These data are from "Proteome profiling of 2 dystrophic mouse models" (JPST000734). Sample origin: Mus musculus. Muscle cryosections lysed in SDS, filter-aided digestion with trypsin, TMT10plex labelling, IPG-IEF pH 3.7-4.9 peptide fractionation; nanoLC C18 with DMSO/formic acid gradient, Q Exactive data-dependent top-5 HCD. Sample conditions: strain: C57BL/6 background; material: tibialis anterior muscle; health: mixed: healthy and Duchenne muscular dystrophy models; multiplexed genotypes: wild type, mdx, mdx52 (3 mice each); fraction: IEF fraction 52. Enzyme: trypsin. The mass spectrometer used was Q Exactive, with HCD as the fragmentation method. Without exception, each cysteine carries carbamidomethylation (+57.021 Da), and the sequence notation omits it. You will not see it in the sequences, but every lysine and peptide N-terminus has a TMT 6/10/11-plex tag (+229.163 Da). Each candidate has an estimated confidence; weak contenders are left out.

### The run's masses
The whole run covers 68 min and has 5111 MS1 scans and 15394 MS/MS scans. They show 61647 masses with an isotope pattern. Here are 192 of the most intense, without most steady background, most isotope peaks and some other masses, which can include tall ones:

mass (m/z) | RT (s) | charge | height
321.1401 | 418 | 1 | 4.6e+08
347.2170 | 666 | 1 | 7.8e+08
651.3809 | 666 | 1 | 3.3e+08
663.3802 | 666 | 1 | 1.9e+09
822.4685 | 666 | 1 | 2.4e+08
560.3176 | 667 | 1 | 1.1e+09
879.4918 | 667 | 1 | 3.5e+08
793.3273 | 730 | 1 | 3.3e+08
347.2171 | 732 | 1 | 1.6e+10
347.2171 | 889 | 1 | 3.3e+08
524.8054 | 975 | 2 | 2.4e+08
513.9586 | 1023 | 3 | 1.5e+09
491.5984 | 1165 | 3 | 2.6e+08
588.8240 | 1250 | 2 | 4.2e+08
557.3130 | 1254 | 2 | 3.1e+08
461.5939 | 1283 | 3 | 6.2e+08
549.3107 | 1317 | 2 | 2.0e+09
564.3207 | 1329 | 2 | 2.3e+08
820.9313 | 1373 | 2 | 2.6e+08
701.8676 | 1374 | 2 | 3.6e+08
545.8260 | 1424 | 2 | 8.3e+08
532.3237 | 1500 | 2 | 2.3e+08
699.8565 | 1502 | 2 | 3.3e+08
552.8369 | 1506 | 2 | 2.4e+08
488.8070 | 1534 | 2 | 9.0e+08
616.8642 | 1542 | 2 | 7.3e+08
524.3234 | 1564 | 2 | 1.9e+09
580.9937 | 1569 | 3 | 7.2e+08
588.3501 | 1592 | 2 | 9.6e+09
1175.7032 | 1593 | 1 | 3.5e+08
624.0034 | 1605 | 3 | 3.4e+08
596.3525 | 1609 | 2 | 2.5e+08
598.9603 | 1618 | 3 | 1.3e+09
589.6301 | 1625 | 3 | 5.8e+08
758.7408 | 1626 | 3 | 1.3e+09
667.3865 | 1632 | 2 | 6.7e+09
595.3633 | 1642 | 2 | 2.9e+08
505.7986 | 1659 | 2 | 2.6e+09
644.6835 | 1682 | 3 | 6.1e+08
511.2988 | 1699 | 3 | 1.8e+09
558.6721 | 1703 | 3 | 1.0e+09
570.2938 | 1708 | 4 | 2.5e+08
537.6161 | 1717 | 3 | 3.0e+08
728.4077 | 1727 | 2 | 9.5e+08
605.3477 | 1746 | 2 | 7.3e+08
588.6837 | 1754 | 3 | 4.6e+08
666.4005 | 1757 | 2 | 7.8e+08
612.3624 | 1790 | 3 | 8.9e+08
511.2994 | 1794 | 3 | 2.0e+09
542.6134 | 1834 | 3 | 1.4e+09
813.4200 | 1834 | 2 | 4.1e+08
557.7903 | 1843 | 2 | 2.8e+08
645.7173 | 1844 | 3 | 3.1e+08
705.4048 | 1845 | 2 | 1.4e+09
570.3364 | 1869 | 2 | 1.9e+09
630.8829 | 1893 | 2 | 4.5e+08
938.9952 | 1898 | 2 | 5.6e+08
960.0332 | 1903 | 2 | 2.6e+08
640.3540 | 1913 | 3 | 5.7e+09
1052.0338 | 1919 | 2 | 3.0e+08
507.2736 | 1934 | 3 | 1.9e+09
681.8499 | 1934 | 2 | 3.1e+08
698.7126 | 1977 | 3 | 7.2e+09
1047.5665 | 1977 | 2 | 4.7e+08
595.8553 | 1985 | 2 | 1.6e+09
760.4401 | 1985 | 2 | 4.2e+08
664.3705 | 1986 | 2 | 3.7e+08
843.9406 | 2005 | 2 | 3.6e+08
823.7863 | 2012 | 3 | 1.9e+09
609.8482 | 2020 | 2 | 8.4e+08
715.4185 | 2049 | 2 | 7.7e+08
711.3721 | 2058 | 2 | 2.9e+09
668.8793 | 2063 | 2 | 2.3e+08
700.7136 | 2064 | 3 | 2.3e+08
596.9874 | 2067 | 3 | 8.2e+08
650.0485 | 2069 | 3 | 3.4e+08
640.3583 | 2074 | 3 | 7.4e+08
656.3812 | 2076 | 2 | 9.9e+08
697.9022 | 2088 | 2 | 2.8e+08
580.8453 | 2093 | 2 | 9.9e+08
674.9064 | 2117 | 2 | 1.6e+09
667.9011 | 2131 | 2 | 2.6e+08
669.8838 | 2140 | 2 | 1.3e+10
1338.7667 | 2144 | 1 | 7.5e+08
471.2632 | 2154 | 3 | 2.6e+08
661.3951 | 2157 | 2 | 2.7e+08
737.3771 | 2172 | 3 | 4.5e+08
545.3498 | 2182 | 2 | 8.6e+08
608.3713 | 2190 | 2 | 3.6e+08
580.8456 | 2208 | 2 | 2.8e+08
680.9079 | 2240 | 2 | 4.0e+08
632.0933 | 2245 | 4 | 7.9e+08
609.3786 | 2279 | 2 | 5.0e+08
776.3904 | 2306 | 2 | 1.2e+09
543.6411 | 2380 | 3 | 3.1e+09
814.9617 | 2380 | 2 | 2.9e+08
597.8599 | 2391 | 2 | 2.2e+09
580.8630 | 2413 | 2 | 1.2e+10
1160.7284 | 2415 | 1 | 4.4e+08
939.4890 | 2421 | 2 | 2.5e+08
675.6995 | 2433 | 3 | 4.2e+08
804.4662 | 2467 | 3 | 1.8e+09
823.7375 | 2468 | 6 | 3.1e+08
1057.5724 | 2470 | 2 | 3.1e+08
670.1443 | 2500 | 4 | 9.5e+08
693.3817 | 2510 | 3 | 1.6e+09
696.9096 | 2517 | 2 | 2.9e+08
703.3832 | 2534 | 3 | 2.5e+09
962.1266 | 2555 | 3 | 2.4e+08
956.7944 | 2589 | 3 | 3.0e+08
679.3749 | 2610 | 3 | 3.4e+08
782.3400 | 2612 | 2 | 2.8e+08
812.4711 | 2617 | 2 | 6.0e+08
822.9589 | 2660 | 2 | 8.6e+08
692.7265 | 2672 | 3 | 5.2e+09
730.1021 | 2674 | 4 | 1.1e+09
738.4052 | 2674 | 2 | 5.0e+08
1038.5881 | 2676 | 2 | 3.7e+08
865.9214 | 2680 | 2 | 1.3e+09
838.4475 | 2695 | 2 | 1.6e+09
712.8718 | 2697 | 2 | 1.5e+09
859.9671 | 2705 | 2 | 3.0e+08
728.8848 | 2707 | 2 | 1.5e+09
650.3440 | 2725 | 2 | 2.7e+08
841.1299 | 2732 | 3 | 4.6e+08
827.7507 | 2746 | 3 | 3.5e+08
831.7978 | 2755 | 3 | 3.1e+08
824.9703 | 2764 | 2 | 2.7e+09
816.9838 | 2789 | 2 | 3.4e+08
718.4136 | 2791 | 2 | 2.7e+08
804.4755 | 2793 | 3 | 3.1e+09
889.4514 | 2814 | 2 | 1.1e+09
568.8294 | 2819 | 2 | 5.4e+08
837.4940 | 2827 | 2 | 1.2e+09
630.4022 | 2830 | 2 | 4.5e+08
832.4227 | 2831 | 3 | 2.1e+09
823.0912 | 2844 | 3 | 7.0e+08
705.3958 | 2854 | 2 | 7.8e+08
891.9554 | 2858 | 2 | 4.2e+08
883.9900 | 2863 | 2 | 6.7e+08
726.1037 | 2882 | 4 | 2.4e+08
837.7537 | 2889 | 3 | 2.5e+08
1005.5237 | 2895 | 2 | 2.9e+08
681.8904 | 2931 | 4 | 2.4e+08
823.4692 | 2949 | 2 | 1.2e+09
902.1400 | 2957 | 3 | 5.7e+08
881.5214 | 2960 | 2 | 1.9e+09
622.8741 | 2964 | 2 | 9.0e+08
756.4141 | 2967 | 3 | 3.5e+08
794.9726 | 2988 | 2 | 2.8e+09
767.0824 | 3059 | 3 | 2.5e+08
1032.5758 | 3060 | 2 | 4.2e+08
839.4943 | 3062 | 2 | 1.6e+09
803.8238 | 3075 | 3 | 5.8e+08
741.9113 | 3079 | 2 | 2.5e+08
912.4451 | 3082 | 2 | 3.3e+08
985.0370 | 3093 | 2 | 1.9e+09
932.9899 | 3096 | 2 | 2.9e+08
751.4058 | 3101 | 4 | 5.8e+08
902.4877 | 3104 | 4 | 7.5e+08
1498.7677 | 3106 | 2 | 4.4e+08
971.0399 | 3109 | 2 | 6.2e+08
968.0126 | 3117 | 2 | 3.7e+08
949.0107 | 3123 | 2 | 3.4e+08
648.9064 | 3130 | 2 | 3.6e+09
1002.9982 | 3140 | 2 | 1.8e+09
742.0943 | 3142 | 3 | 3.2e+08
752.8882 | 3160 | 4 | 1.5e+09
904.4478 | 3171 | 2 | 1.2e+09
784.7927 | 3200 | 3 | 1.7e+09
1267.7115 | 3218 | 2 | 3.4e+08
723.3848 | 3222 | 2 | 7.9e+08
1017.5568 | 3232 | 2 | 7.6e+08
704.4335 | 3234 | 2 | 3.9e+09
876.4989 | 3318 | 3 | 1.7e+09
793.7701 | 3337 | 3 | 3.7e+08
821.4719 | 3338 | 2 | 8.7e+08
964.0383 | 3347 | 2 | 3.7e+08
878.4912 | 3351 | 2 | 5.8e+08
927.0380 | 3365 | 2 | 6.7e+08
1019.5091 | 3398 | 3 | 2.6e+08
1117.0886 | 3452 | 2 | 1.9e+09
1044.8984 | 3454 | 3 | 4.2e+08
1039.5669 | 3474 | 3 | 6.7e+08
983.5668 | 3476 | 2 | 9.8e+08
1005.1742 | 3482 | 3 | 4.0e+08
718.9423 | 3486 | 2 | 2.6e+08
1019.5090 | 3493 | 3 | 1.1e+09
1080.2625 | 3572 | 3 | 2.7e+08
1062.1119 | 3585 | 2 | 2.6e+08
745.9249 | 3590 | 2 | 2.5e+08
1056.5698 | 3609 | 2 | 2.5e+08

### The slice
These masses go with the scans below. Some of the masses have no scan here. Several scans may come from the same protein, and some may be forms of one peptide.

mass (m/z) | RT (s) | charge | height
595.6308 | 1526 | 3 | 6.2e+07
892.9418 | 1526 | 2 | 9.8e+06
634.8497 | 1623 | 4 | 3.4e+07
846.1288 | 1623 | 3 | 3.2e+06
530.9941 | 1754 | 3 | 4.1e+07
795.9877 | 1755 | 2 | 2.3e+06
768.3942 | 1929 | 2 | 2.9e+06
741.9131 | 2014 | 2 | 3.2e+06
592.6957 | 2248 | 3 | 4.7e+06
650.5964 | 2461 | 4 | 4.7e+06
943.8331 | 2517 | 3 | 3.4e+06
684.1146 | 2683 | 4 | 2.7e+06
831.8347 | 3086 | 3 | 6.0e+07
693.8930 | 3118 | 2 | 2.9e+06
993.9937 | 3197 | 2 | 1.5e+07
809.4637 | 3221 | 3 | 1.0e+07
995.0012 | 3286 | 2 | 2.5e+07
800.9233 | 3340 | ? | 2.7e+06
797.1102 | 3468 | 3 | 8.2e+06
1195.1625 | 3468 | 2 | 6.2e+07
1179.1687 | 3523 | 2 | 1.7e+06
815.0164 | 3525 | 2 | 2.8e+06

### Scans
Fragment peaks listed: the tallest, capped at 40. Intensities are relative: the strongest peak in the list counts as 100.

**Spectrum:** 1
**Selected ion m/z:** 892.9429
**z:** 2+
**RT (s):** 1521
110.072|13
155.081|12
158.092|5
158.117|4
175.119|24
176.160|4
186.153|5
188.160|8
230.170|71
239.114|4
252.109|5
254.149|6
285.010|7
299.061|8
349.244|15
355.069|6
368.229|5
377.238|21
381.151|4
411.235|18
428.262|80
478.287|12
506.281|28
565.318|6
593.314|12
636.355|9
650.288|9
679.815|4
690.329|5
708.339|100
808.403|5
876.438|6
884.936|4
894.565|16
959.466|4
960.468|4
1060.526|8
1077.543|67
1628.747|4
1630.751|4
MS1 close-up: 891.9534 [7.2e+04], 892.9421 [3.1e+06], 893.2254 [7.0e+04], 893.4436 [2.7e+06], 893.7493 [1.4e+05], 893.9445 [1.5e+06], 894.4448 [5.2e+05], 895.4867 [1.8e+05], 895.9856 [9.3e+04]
Sequences that fit:
1) FESDPATHNEPGVR: 0.99
What each peak is:
708.34  b4
428.26  y4
230.17  intact tag
1077.54  y10
506.28  b2
175.12  y1
377.24  b1
411.24  y4-NH3
349.24  a1
110.07  imm. H
155.08  internal-PG
478.29  a2
593.31  b3
650.29  internal-PATHNE
1060.53  y10-NH3
565.32  a3
876.44  b6
254.15  internal-PGV
690.33  b4-H2O
252.11  internal-HN
158.09  y1-NH3
808.40  y7
960.47  b7-H2O isotope
381.15  internal-HNE
959.47  b7-H2O
239.11  internal-TH

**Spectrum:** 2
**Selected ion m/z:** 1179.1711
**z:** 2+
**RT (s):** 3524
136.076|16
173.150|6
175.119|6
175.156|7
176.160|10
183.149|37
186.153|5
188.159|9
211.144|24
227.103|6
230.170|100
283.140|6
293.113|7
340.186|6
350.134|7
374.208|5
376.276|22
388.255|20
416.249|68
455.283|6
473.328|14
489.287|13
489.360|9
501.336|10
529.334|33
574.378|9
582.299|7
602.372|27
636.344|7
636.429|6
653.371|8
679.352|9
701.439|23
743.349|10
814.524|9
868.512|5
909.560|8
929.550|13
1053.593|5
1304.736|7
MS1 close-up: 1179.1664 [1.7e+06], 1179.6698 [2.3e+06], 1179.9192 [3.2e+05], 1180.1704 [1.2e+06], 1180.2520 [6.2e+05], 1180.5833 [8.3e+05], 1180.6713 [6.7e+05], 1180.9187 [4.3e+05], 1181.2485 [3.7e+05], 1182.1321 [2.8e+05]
Sequences that fit:
1) WLPLEANPEVTNQFLK: 0.90
What each peak is:
230.17  intact tag
416.25  b1
529.33  b2
376.28  y1
388.26  a1
501.34  a2
489.36  y2
1304.74  y9
340.19  internal-PLE
283.14  internal-ANP
636.43  y3
1053.59  b7
868.51  b5

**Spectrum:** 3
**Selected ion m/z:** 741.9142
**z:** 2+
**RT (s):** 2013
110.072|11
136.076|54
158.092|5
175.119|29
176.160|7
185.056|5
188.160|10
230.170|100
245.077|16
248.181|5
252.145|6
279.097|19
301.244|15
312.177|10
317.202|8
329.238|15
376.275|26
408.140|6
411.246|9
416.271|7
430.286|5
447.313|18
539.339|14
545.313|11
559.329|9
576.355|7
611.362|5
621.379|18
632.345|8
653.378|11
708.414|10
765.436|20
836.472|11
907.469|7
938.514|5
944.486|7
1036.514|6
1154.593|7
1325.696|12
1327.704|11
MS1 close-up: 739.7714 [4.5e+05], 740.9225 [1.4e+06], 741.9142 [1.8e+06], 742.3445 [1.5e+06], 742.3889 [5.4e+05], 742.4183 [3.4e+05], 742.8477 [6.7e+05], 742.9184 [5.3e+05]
Sequences that fit:
1) VSESFQEAK: 0.99
What each peak is:
230.17  intact tag
376.28  y1
447.31  y2
329.24  b1
301.24  a1
545.31  b3
559.33  y3-NH3
632.35  b4
576.36  y3
907.47  b6
416.27  b2
1154.59  y8
1036.51  b7
938.51  y6
430.29  y2-NH3

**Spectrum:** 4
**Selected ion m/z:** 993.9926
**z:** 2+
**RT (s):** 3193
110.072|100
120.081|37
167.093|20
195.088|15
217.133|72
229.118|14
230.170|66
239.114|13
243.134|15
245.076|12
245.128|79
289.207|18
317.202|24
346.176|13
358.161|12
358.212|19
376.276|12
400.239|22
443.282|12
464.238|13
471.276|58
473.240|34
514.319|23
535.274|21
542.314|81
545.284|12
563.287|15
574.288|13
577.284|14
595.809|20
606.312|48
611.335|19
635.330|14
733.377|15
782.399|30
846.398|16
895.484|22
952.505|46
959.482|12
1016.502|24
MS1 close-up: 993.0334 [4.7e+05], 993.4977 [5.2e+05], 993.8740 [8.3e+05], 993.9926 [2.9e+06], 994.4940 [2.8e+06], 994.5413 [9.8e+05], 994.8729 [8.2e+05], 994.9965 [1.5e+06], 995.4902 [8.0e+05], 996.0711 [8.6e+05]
Sequences that fit:
1) SM[Oxidation]AAS[Dehydrated]GNLGHTPFLDEL: 0.85
What each peak is:
110.07  imm. H
542.31  b4-CH4SO
230.17  intact tag
471.28  b3-CH4SO
606.31  b4
952.51  b9-CH4SO
120.08  imm. F
473.24  internal-PFLD
782.40  b7-CH4SO
317.20  b1
1016.50  b9
400.24  b2-CH4SO
895.48  b8-CH4SO
535.27  b3
611.34  b5-CH4SO
358.21  internal-PFL
289.21  a1
846.40  b7
733.38  y6
243.13  y2-H2O
577.28  b10++
464.24  b2
346.18  internal-TPF
959.48  b8
358.16  y3-H2O

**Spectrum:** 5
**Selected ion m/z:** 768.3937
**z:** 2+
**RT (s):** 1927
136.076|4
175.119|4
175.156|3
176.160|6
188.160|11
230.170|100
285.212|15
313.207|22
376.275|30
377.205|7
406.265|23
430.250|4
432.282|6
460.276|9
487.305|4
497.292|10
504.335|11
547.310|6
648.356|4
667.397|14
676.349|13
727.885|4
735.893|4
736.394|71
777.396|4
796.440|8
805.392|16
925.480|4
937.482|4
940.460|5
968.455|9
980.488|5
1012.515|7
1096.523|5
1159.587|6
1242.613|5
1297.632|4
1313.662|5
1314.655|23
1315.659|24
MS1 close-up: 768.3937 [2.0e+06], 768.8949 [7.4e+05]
Sequences that fit:
1) M[Oxidation]FSEEYQK: 0.99
What each peak is:
230.17  intact tag
736.39  p-CH4SO++
376.28  y1
805.39  b5-CH4SO
667.40  y3
676.35  b4-CH4SO
504.34  y2
460.28  b2-CH4SO
968.46  b6-CH4SO
796.44  y4
377.21  b1
1012.52  y6
1159.59  y7
547.31  b3-CH4SO
925.48  y5
487.31  y2-NH3
136.08  imm. Y

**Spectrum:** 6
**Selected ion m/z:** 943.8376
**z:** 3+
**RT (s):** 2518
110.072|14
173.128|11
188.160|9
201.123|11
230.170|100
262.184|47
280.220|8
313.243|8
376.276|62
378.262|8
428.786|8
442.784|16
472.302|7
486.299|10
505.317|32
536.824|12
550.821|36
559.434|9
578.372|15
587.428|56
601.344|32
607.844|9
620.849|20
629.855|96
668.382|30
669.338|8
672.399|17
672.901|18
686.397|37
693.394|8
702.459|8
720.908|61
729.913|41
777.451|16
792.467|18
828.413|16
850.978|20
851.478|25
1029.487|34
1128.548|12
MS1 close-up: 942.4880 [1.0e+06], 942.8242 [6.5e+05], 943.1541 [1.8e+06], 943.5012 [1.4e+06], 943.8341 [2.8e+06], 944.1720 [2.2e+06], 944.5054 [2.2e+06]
Sequences that fit:
1) KPAESETGLSLEVSNCYEK isolated at M+1: 0.99
What each peak is:
230.17  intact tag
629.86  b8++
376.28  y1
720.91  b10-H2O++
587.43  b1
729.91  b10++
686.40  b9++
550.82  b6++
1029.49  y6
601.34  b7++
505.32  y2
668.38  y3
851.48  b12++ isotope
850.98  b12++
620.85  b8-H2O++
442.78  b4++
828.41  y4
777.45  b11-H2O++
1128.55  y7
201.12  internal-LS
173.13  internal-LS-CO
486.30  b5++
559.43  a1
378.26  b3++

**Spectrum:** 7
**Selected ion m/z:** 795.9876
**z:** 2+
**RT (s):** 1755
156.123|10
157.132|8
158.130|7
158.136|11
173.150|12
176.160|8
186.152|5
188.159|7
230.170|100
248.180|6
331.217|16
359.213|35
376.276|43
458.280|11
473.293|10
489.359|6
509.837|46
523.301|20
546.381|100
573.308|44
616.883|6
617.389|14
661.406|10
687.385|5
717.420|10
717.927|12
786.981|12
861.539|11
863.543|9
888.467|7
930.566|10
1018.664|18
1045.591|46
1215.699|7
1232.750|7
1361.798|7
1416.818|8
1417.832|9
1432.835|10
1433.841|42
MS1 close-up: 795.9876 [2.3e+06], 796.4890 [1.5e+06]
Sequences that fit:
1) EVDKDGLK: 0.99
What each peak is:
546.38  y3
230.17  intact tag
1045.59  b5
509.84  y5++
573.31  b3
376.28  y1
359.21  b1
523.30  b5++
1018.66  y5
331.22  a1
786.98  p-H2O++
458.28  b2
473.29  internal-DK
930.57  b4
661.41  y4
1232.75  y7
1215.70  b7
616.88  y7++
489.36  y2
687.39  internal-VDKD

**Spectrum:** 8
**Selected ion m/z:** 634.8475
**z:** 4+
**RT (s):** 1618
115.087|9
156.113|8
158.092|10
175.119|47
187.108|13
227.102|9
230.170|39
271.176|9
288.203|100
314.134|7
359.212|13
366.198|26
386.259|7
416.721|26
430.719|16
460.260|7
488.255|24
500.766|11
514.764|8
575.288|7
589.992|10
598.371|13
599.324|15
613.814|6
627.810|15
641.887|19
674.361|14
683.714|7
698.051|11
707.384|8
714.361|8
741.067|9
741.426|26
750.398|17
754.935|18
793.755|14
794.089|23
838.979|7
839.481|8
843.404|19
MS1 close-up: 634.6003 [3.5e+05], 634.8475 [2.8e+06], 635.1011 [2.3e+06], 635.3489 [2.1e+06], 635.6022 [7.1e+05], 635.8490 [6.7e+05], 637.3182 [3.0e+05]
Sequences that fit:
1) EESREPAPESPKPAGVEIR: 0.99
What each peak is:
288.20  y2
175.12  y1
230.17  intact tag
366.20  b4++
741.43  y7
488.26  b2
843.40  b5-NH3
641.89  y10++
754.94  y12++
750.40  b17+++
430.72  b5++
599.32  b12+++
627.81  b9++
674.36  b15+++
359.21  b1
598.37  y9++
158.09  y1-NH3
227.10  internal-EP
271.18  y2-NH3
839.48  y14++ isotope
707.38  b16+++
714.36  b4-NH3
514.76  b7++
575.29  b3
683.71  y17+++
314.13  internal-PES
460.26  a2
838.98  y14++

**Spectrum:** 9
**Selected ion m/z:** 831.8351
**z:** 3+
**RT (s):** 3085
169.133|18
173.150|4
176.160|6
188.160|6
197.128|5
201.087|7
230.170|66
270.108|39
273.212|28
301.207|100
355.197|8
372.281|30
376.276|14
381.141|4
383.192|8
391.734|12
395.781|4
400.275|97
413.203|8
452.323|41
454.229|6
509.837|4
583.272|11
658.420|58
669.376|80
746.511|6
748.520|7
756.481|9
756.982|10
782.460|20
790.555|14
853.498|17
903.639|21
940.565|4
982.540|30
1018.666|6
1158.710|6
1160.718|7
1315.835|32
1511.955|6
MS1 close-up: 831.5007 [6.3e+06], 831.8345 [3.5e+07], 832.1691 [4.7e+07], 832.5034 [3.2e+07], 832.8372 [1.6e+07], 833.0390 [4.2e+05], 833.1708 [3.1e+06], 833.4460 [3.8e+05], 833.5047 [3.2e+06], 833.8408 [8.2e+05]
Sequences that fit:
1) AVPGDLAEPVPSLDLGKK: 0.99
What each peak is:
301.21  b1
400.28  b2
669.38  b5
230.17  intact tag
658.42  y8++
452.32  y4++
270.11  internal-PGD
1315.84  y8
372.28  a2
982.54  b8
273.21  a1
903.64  y4
782.46  b6
169.13  internal-VP-CO
853.50  b7
376.28  y1
790.56  y3
583.27  internal-PGDLAE
756.98  y10++ isotope
756.48  y10++
413.20  internal-PSLD
383.19  internal-PGDL
201.09  internal-AE
1018.67  y5
454.23  internal-PGDLA
1511.96  y10
197.13  internal-VP
509.84  y5++
395.78  y3++

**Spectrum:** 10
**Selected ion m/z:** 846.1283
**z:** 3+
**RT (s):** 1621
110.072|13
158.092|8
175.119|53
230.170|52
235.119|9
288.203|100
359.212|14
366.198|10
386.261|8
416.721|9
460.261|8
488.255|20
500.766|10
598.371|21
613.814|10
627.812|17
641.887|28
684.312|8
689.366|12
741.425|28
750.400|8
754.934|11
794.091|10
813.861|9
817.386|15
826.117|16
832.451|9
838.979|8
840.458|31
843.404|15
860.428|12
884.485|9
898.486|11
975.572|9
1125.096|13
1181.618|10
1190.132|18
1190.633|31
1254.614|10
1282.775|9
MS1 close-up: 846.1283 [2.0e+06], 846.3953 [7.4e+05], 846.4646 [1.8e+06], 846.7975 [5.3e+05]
The same neutral mass as scan 8, in a different charge state and at about the same time. Recurring here: scan 8's b9++, y1, y2, y7, y9++, y10++, y12++ and y14++.
Sequences that fit:
1) EESREPAPESPKPAGVEIR: 0.99
What each peak is:
288.20  y2
175.12  y1
230.17  intact tag
840.46  p-NH3+++
641.89  y10++
741.43  y7
598.37  y9++
488.26  b2
627.81  b9++
843.40  b5-NH3
359.21  b1
1125.10  b17++
860.43  b5
754.93  y12++
898.49  b12++
366.20  b4++
1254.61  b9
1282.78  y10
158.09  y1-NH3
460.26  a2
838.98  y14++

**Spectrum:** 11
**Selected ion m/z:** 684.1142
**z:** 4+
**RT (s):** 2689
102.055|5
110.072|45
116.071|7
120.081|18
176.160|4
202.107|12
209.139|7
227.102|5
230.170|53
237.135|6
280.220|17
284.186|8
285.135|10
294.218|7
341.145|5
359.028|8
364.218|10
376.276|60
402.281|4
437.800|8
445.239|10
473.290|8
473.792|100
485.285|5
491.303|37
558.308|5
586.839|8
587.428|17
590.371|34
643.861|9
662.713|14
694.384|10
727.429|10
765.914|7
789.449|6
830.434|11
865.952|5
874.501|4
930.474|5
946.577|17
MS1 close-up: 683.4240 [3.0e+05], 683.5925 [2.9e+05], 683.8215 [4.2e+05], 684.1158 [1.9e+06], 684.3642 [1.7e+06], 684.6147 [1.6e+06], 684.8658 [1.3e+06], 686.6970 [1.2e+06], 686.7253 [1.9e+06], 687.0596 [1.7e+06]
Sequences that fit:
1) KPFDPENTE[Methyl]EAEFHVDK: 0.80
2) KPFDPENTEE[Methyl]AEFHVDK: 0.10
Too few site-determining ions to place the modification firmly.
What each peak is for the leading candidate:
473.79  b4++
376.28  y1
230.17  intact tag
110.07  imm. H
491.30  y2
590.37  y3
120.08  imm. F
587.43  b1
946.58  b4
830.43  b10++
727.43  y4
364.22  y4++
285.14  internal-FH
694.38  b8++
643.86  b7++
586.84  b6++
473.29  y2-H2O
294.22  b1++
209.14  internal-HV-CO
765.91  b9++
237.14  internal-HV
341.15  internal-PEN
227.10  internal-PE
102.06  imm. E
930.47  b12++
865.95  b11++
874.50  y5

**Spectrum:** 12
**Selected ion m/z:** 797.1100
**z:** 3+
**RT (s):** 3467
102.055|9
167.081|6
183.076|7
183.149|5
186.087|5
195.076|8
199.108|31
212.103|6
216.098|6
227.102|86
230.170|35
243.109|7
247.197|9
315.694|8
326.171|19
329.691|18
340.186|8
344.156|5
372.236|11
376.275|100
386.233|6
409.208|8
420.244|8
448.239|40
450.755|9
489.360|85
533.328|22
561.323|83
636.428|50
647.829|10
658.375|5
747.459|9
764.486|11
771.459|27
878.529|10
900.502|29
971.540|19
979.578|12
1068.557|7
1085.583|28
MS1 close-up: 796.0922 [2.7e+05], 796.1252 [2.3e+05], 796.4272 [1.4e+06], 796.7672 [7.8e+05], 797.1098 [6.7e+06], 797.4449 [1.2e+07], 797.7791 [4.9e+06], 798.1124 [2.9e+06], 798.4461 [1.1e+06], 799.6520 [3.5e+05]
Against scan 2, the neutral mass is about 31.98 Da heavier. Recurring here: that scan's y1, y2 and y3. Shifted by that mass: scan 2's b1 to 448.24, b2 to 561.32, b5 to 900.50, b7 to 1085.58.
Sequences that fit:
1) W[Dioxidation]LPLEANPEVTNQFLK: 0.90
What each peak is:
376.28  y1
227.10  internal-PE
489.36  y2
561.32  b2
636.43  y3
448.24  b1
230.17  intact tag
199.11  internal-PE-CO
900.50  b5
1085.58  b7
771.46  b4
533.33  a2
326.17  internal-PEV
971.54  b6
979.58  y6
764.49  y4
878.53  y5
102.06  imm. E
747.46  y4-NH3
420.24  a1
340.19  internal-PLE
243.11  internal-NQ
1068.56  b7-NH3
216.10  internal-TN
212.10  internal-NP
186.09  internal-AN
658.38  b3
344.16  internal-TNQ

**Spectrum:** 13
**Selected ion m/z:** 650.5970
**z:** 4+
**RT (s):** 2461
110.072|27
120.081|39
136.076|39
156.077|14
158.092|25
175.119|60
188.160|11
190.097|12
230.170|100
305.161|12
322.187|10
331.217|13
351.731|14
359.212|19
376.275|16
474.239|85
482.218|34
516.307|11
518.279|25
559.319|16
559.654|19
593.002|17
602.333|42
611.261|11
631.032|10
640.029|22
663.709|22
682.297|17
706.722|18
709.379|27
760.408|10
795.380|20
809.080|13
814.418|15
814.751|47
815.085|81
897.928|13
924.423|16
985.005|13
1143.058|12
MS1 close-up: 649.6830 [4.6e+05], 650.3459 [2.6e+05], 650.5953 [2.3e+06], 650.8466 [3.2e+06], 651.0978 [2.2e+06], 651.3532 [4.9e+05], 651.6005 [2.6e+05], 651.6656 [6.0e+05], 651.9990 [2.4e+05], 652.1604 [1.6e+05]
Sequences that fit:
1) EDAKGKSE[Methyl]EELAECFR: 0.40
2) EDAKGKSEE[Methyl]ELAECFR: 0.40
Too few site-determining ions to place the modification firmly.
What each peak is for the leading candidate:
230.17  intact tag
474.24  b2
175.12  y1
602.33  b10+++
120.08  imm. F
482.22  y3
709.38  y14+++
158.09  y1-NH3
663.71  b12+++
640.03  b11+++
795.38  y6
359.21  b1
559.65  b9+++ isotope
706.72  b13+++
682.30  y5
559.32  b9+++
924.42  y7
331.22  a1
305.16  y2-NH3
611.26  y4
516.31  b8+++
322.19  y2

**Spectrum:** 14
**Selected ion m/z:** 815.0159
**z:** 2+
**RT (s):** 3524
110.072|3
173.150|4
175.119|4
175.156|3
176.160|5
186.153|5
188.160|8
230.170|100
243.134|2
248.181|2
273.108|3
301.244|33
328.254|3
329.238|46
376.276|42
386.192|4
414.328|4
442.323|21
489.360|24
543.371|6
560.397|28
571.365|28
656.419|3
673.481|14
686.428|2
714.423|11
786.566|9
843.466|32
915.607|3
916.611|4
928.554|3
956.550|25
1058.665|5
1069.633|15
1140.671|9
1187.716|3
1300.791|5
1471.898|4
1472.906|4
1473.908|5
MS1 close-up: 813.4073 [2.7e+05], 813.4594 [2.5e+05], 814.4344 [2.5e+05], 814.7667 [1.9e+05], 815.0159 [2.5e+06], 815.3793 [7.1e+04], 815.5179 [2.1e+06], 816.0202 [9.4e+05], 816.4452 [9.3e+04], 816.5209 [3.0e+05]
Sequences that fit:
1) VLEE[Methyl]ELLALK: 0.90
What each peak is:
230.17  intact tag
329.24  b1
376.28  y1
301.24  a1
843.47  b5
571.37  b3
560.40  y3
956.55  b6
489.36  y2
442.32  b2
1069.63  b7
673.48  y4
714.42  b4
1140.67  b8
786.57  y5
543.37  a3
1058.67  y7
1300.79  y9
414.33  a2
386.19  internal-LEE[Methyl]
916.61  y6 isotope
1187.72  y8
915.61  y6
928.55  a6
273.11  internal-EE[Methyl]
686.43  a4
243.13  internal-LE

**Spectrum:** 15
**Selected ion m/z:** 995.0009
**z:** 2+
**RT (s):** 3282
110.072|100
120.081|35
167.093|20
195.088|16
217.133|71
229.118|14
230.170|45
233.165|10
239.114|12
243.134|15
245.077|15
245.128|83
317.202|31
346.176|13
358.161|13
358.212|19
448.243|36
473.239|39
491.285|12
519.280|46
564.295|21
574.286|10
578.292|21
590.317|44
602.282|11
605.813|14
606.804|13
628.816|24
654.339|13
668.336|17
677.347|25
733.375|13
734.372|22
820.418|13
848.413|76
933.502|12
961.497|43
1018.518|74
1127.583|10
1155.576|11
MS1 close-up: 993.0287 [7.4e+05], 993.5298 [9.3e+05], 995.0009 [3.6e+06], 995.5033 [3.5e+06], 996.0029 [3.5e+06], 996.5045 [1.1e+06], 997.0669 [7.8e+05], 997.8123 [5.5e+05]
Compared with scan 4, this peptide measures about 2.02 Da heavier. The peaks in common include that scan's b1 and y6. Moved by the same mass, divided by the ion's charge: that scan's b7 to 848.41, b8 to 961.50, b9 to 1018.52, b10++ to 578.29.
Sequences that fit:
1) SMAASGNLGHTPFLDEL: 0.99
What each peak is:
110.07  imm. H
245.13  internal-PF
848.41  b7
1018.52  b9
217.13  internal-PF-CO
519.28  b3
230.17  intact tag
590.32  b4
961.50  b8
473.24  internal-PFLD
448.24  b2
120.08  imm. F
317.20  b1
677.35  b5
628.82  b11++
734.37  b6
578.29  b10++
167.09  internal-GH-CO
358.21  internal-PFL
668.34  b12-H2O++
195.09  internal-GH
245.08  internal-DE
243.13  y2-H2O
229.12  internal-LD
346.18  internal-TPF
820.42  a7
358.16  y3-H2O
733.38  y6
933.50  a8
239.11  internal-HT
491.29  a3
602.28  internal-PFLDE
1155.58  b10
1127.58  a10

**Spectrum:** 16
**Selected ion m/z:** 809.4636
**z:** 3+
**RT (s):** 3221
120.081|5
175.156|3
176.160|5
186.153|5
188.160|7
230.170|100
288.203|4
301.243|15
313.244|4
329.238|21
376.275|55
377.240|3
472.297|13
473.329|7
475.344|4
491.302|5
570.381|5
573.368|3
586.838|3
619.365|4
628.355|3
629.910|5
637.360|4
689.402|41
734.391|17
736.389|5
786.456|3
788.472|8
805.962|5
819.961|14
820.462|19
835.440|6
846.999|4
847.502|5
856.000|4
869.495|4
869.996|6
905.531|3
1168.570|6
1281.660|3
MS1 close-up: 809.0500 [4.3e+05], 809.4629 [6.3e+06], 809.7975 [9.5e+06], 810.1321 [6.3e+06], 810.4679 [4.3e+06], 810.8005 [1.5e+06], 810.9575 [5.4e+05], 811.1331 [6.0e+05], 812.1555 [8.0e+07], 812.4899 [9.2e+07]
Sequences that fit:
1) VE[Methyl]FDTFGELKVPTDK: 0.90
What each peak is:
230.17  intact tag
376.28  y1
689.40  y4
329.24  b1
820.46  b10++ isotope
734.39  b4
301.24  a1
819.96  b10++
472.30  b2
788.47  y5
870.00  b11++ isotope
1168.57  b8
835.44  b5
847.50  y11++ isotope
491.30  y2
120.08  imm. F
629.91  y7++
619.37  b3
869.50  b11++
847.00  y11++
1281.66  b9
573.37  y6++

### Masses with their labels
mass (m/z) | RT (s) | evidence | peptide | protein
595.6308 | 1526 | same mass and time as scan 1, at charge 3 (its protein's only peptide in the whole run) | FESDPATHNEPGVR | Septin11 (rests on one peptide)
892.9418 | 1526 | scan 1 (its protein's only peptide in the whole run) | FESDPATHNEPGVR | Septin11 (rests on one peptide)
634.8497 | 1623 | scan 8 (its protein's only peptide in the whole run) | EESREPAPESPKPAGVEIR | Dpysl3 (rests on one peptide)
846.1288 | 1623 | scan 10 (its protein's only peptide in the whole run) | EESREPAPESPKPAGVEIR | Dpysl3 (rests on one peptide)
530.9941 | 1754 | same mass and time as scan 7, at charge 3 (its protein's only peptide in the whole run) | EVDKDGLK | Ubr4 (rests on one peptide)
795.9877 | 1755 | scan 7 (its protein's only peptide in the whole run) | EVDKDGLK | Ubr4 (rests on one peptide)
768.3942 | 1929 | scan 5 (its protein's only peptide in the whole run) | M[Oxidation]FSEEYQK | Gusb (rests on one peptide)
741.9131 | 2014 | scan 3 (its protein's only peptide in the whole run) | VSESFQEAK | Tfam (rests on one peptide)
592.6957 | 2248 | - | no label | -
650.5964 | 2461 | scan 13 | EDAKGKSE[Methyl]EELAECFR (site uncertain) | Tnnc2
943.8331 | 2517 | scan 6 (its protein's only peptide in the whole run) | KPAESETGLSLEVSNCYEK isolated at M+1 | Rbm20 (rests on one peptide)
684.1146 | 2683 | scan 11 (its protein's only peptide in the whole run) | KPFDPENTE[Methyl]EAEFHVDK (site uncertain) | Serpina1b (rests on one peptide)
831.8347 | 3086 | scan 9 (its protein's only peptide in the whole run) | AVPGDLAEPVPSLDLGKK | Myoz3 (rests on one peptide)
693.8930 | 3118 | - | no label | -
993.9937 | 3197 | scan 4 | SM[Oxidation]AAS[Dehydrated]GNLGHTPFLDEL | Uqcrc2
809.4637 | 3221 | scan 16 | VE[Methyl]FDTFGELKVPTDK | Fh
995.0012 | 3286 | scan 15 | SMAASGNLGHTPFLDEL | Uqcrc2
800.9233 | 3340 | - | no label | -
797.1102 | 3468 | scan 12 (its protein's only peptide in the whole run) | W[Dioxidation]LPLEANPEVTNQFLK | Uchl3 (or a close relative) (rests on one peptide)
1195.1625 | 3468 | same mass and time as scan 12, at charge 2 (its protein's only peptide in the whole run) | W[Dioxidation]LPLEANPEVTNQFLK | Uchl3 (or a close relative) (rests on one peptide)
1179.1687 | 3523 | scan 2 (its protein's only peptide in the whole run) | WLPLEANPEVTNQFLK | Uchl3 (or a close relative) (rests on one peptide)
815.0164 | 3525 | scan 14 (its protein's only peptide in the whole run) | VLEE[Methyl]ELLALK | Hibch (rests on one peptide)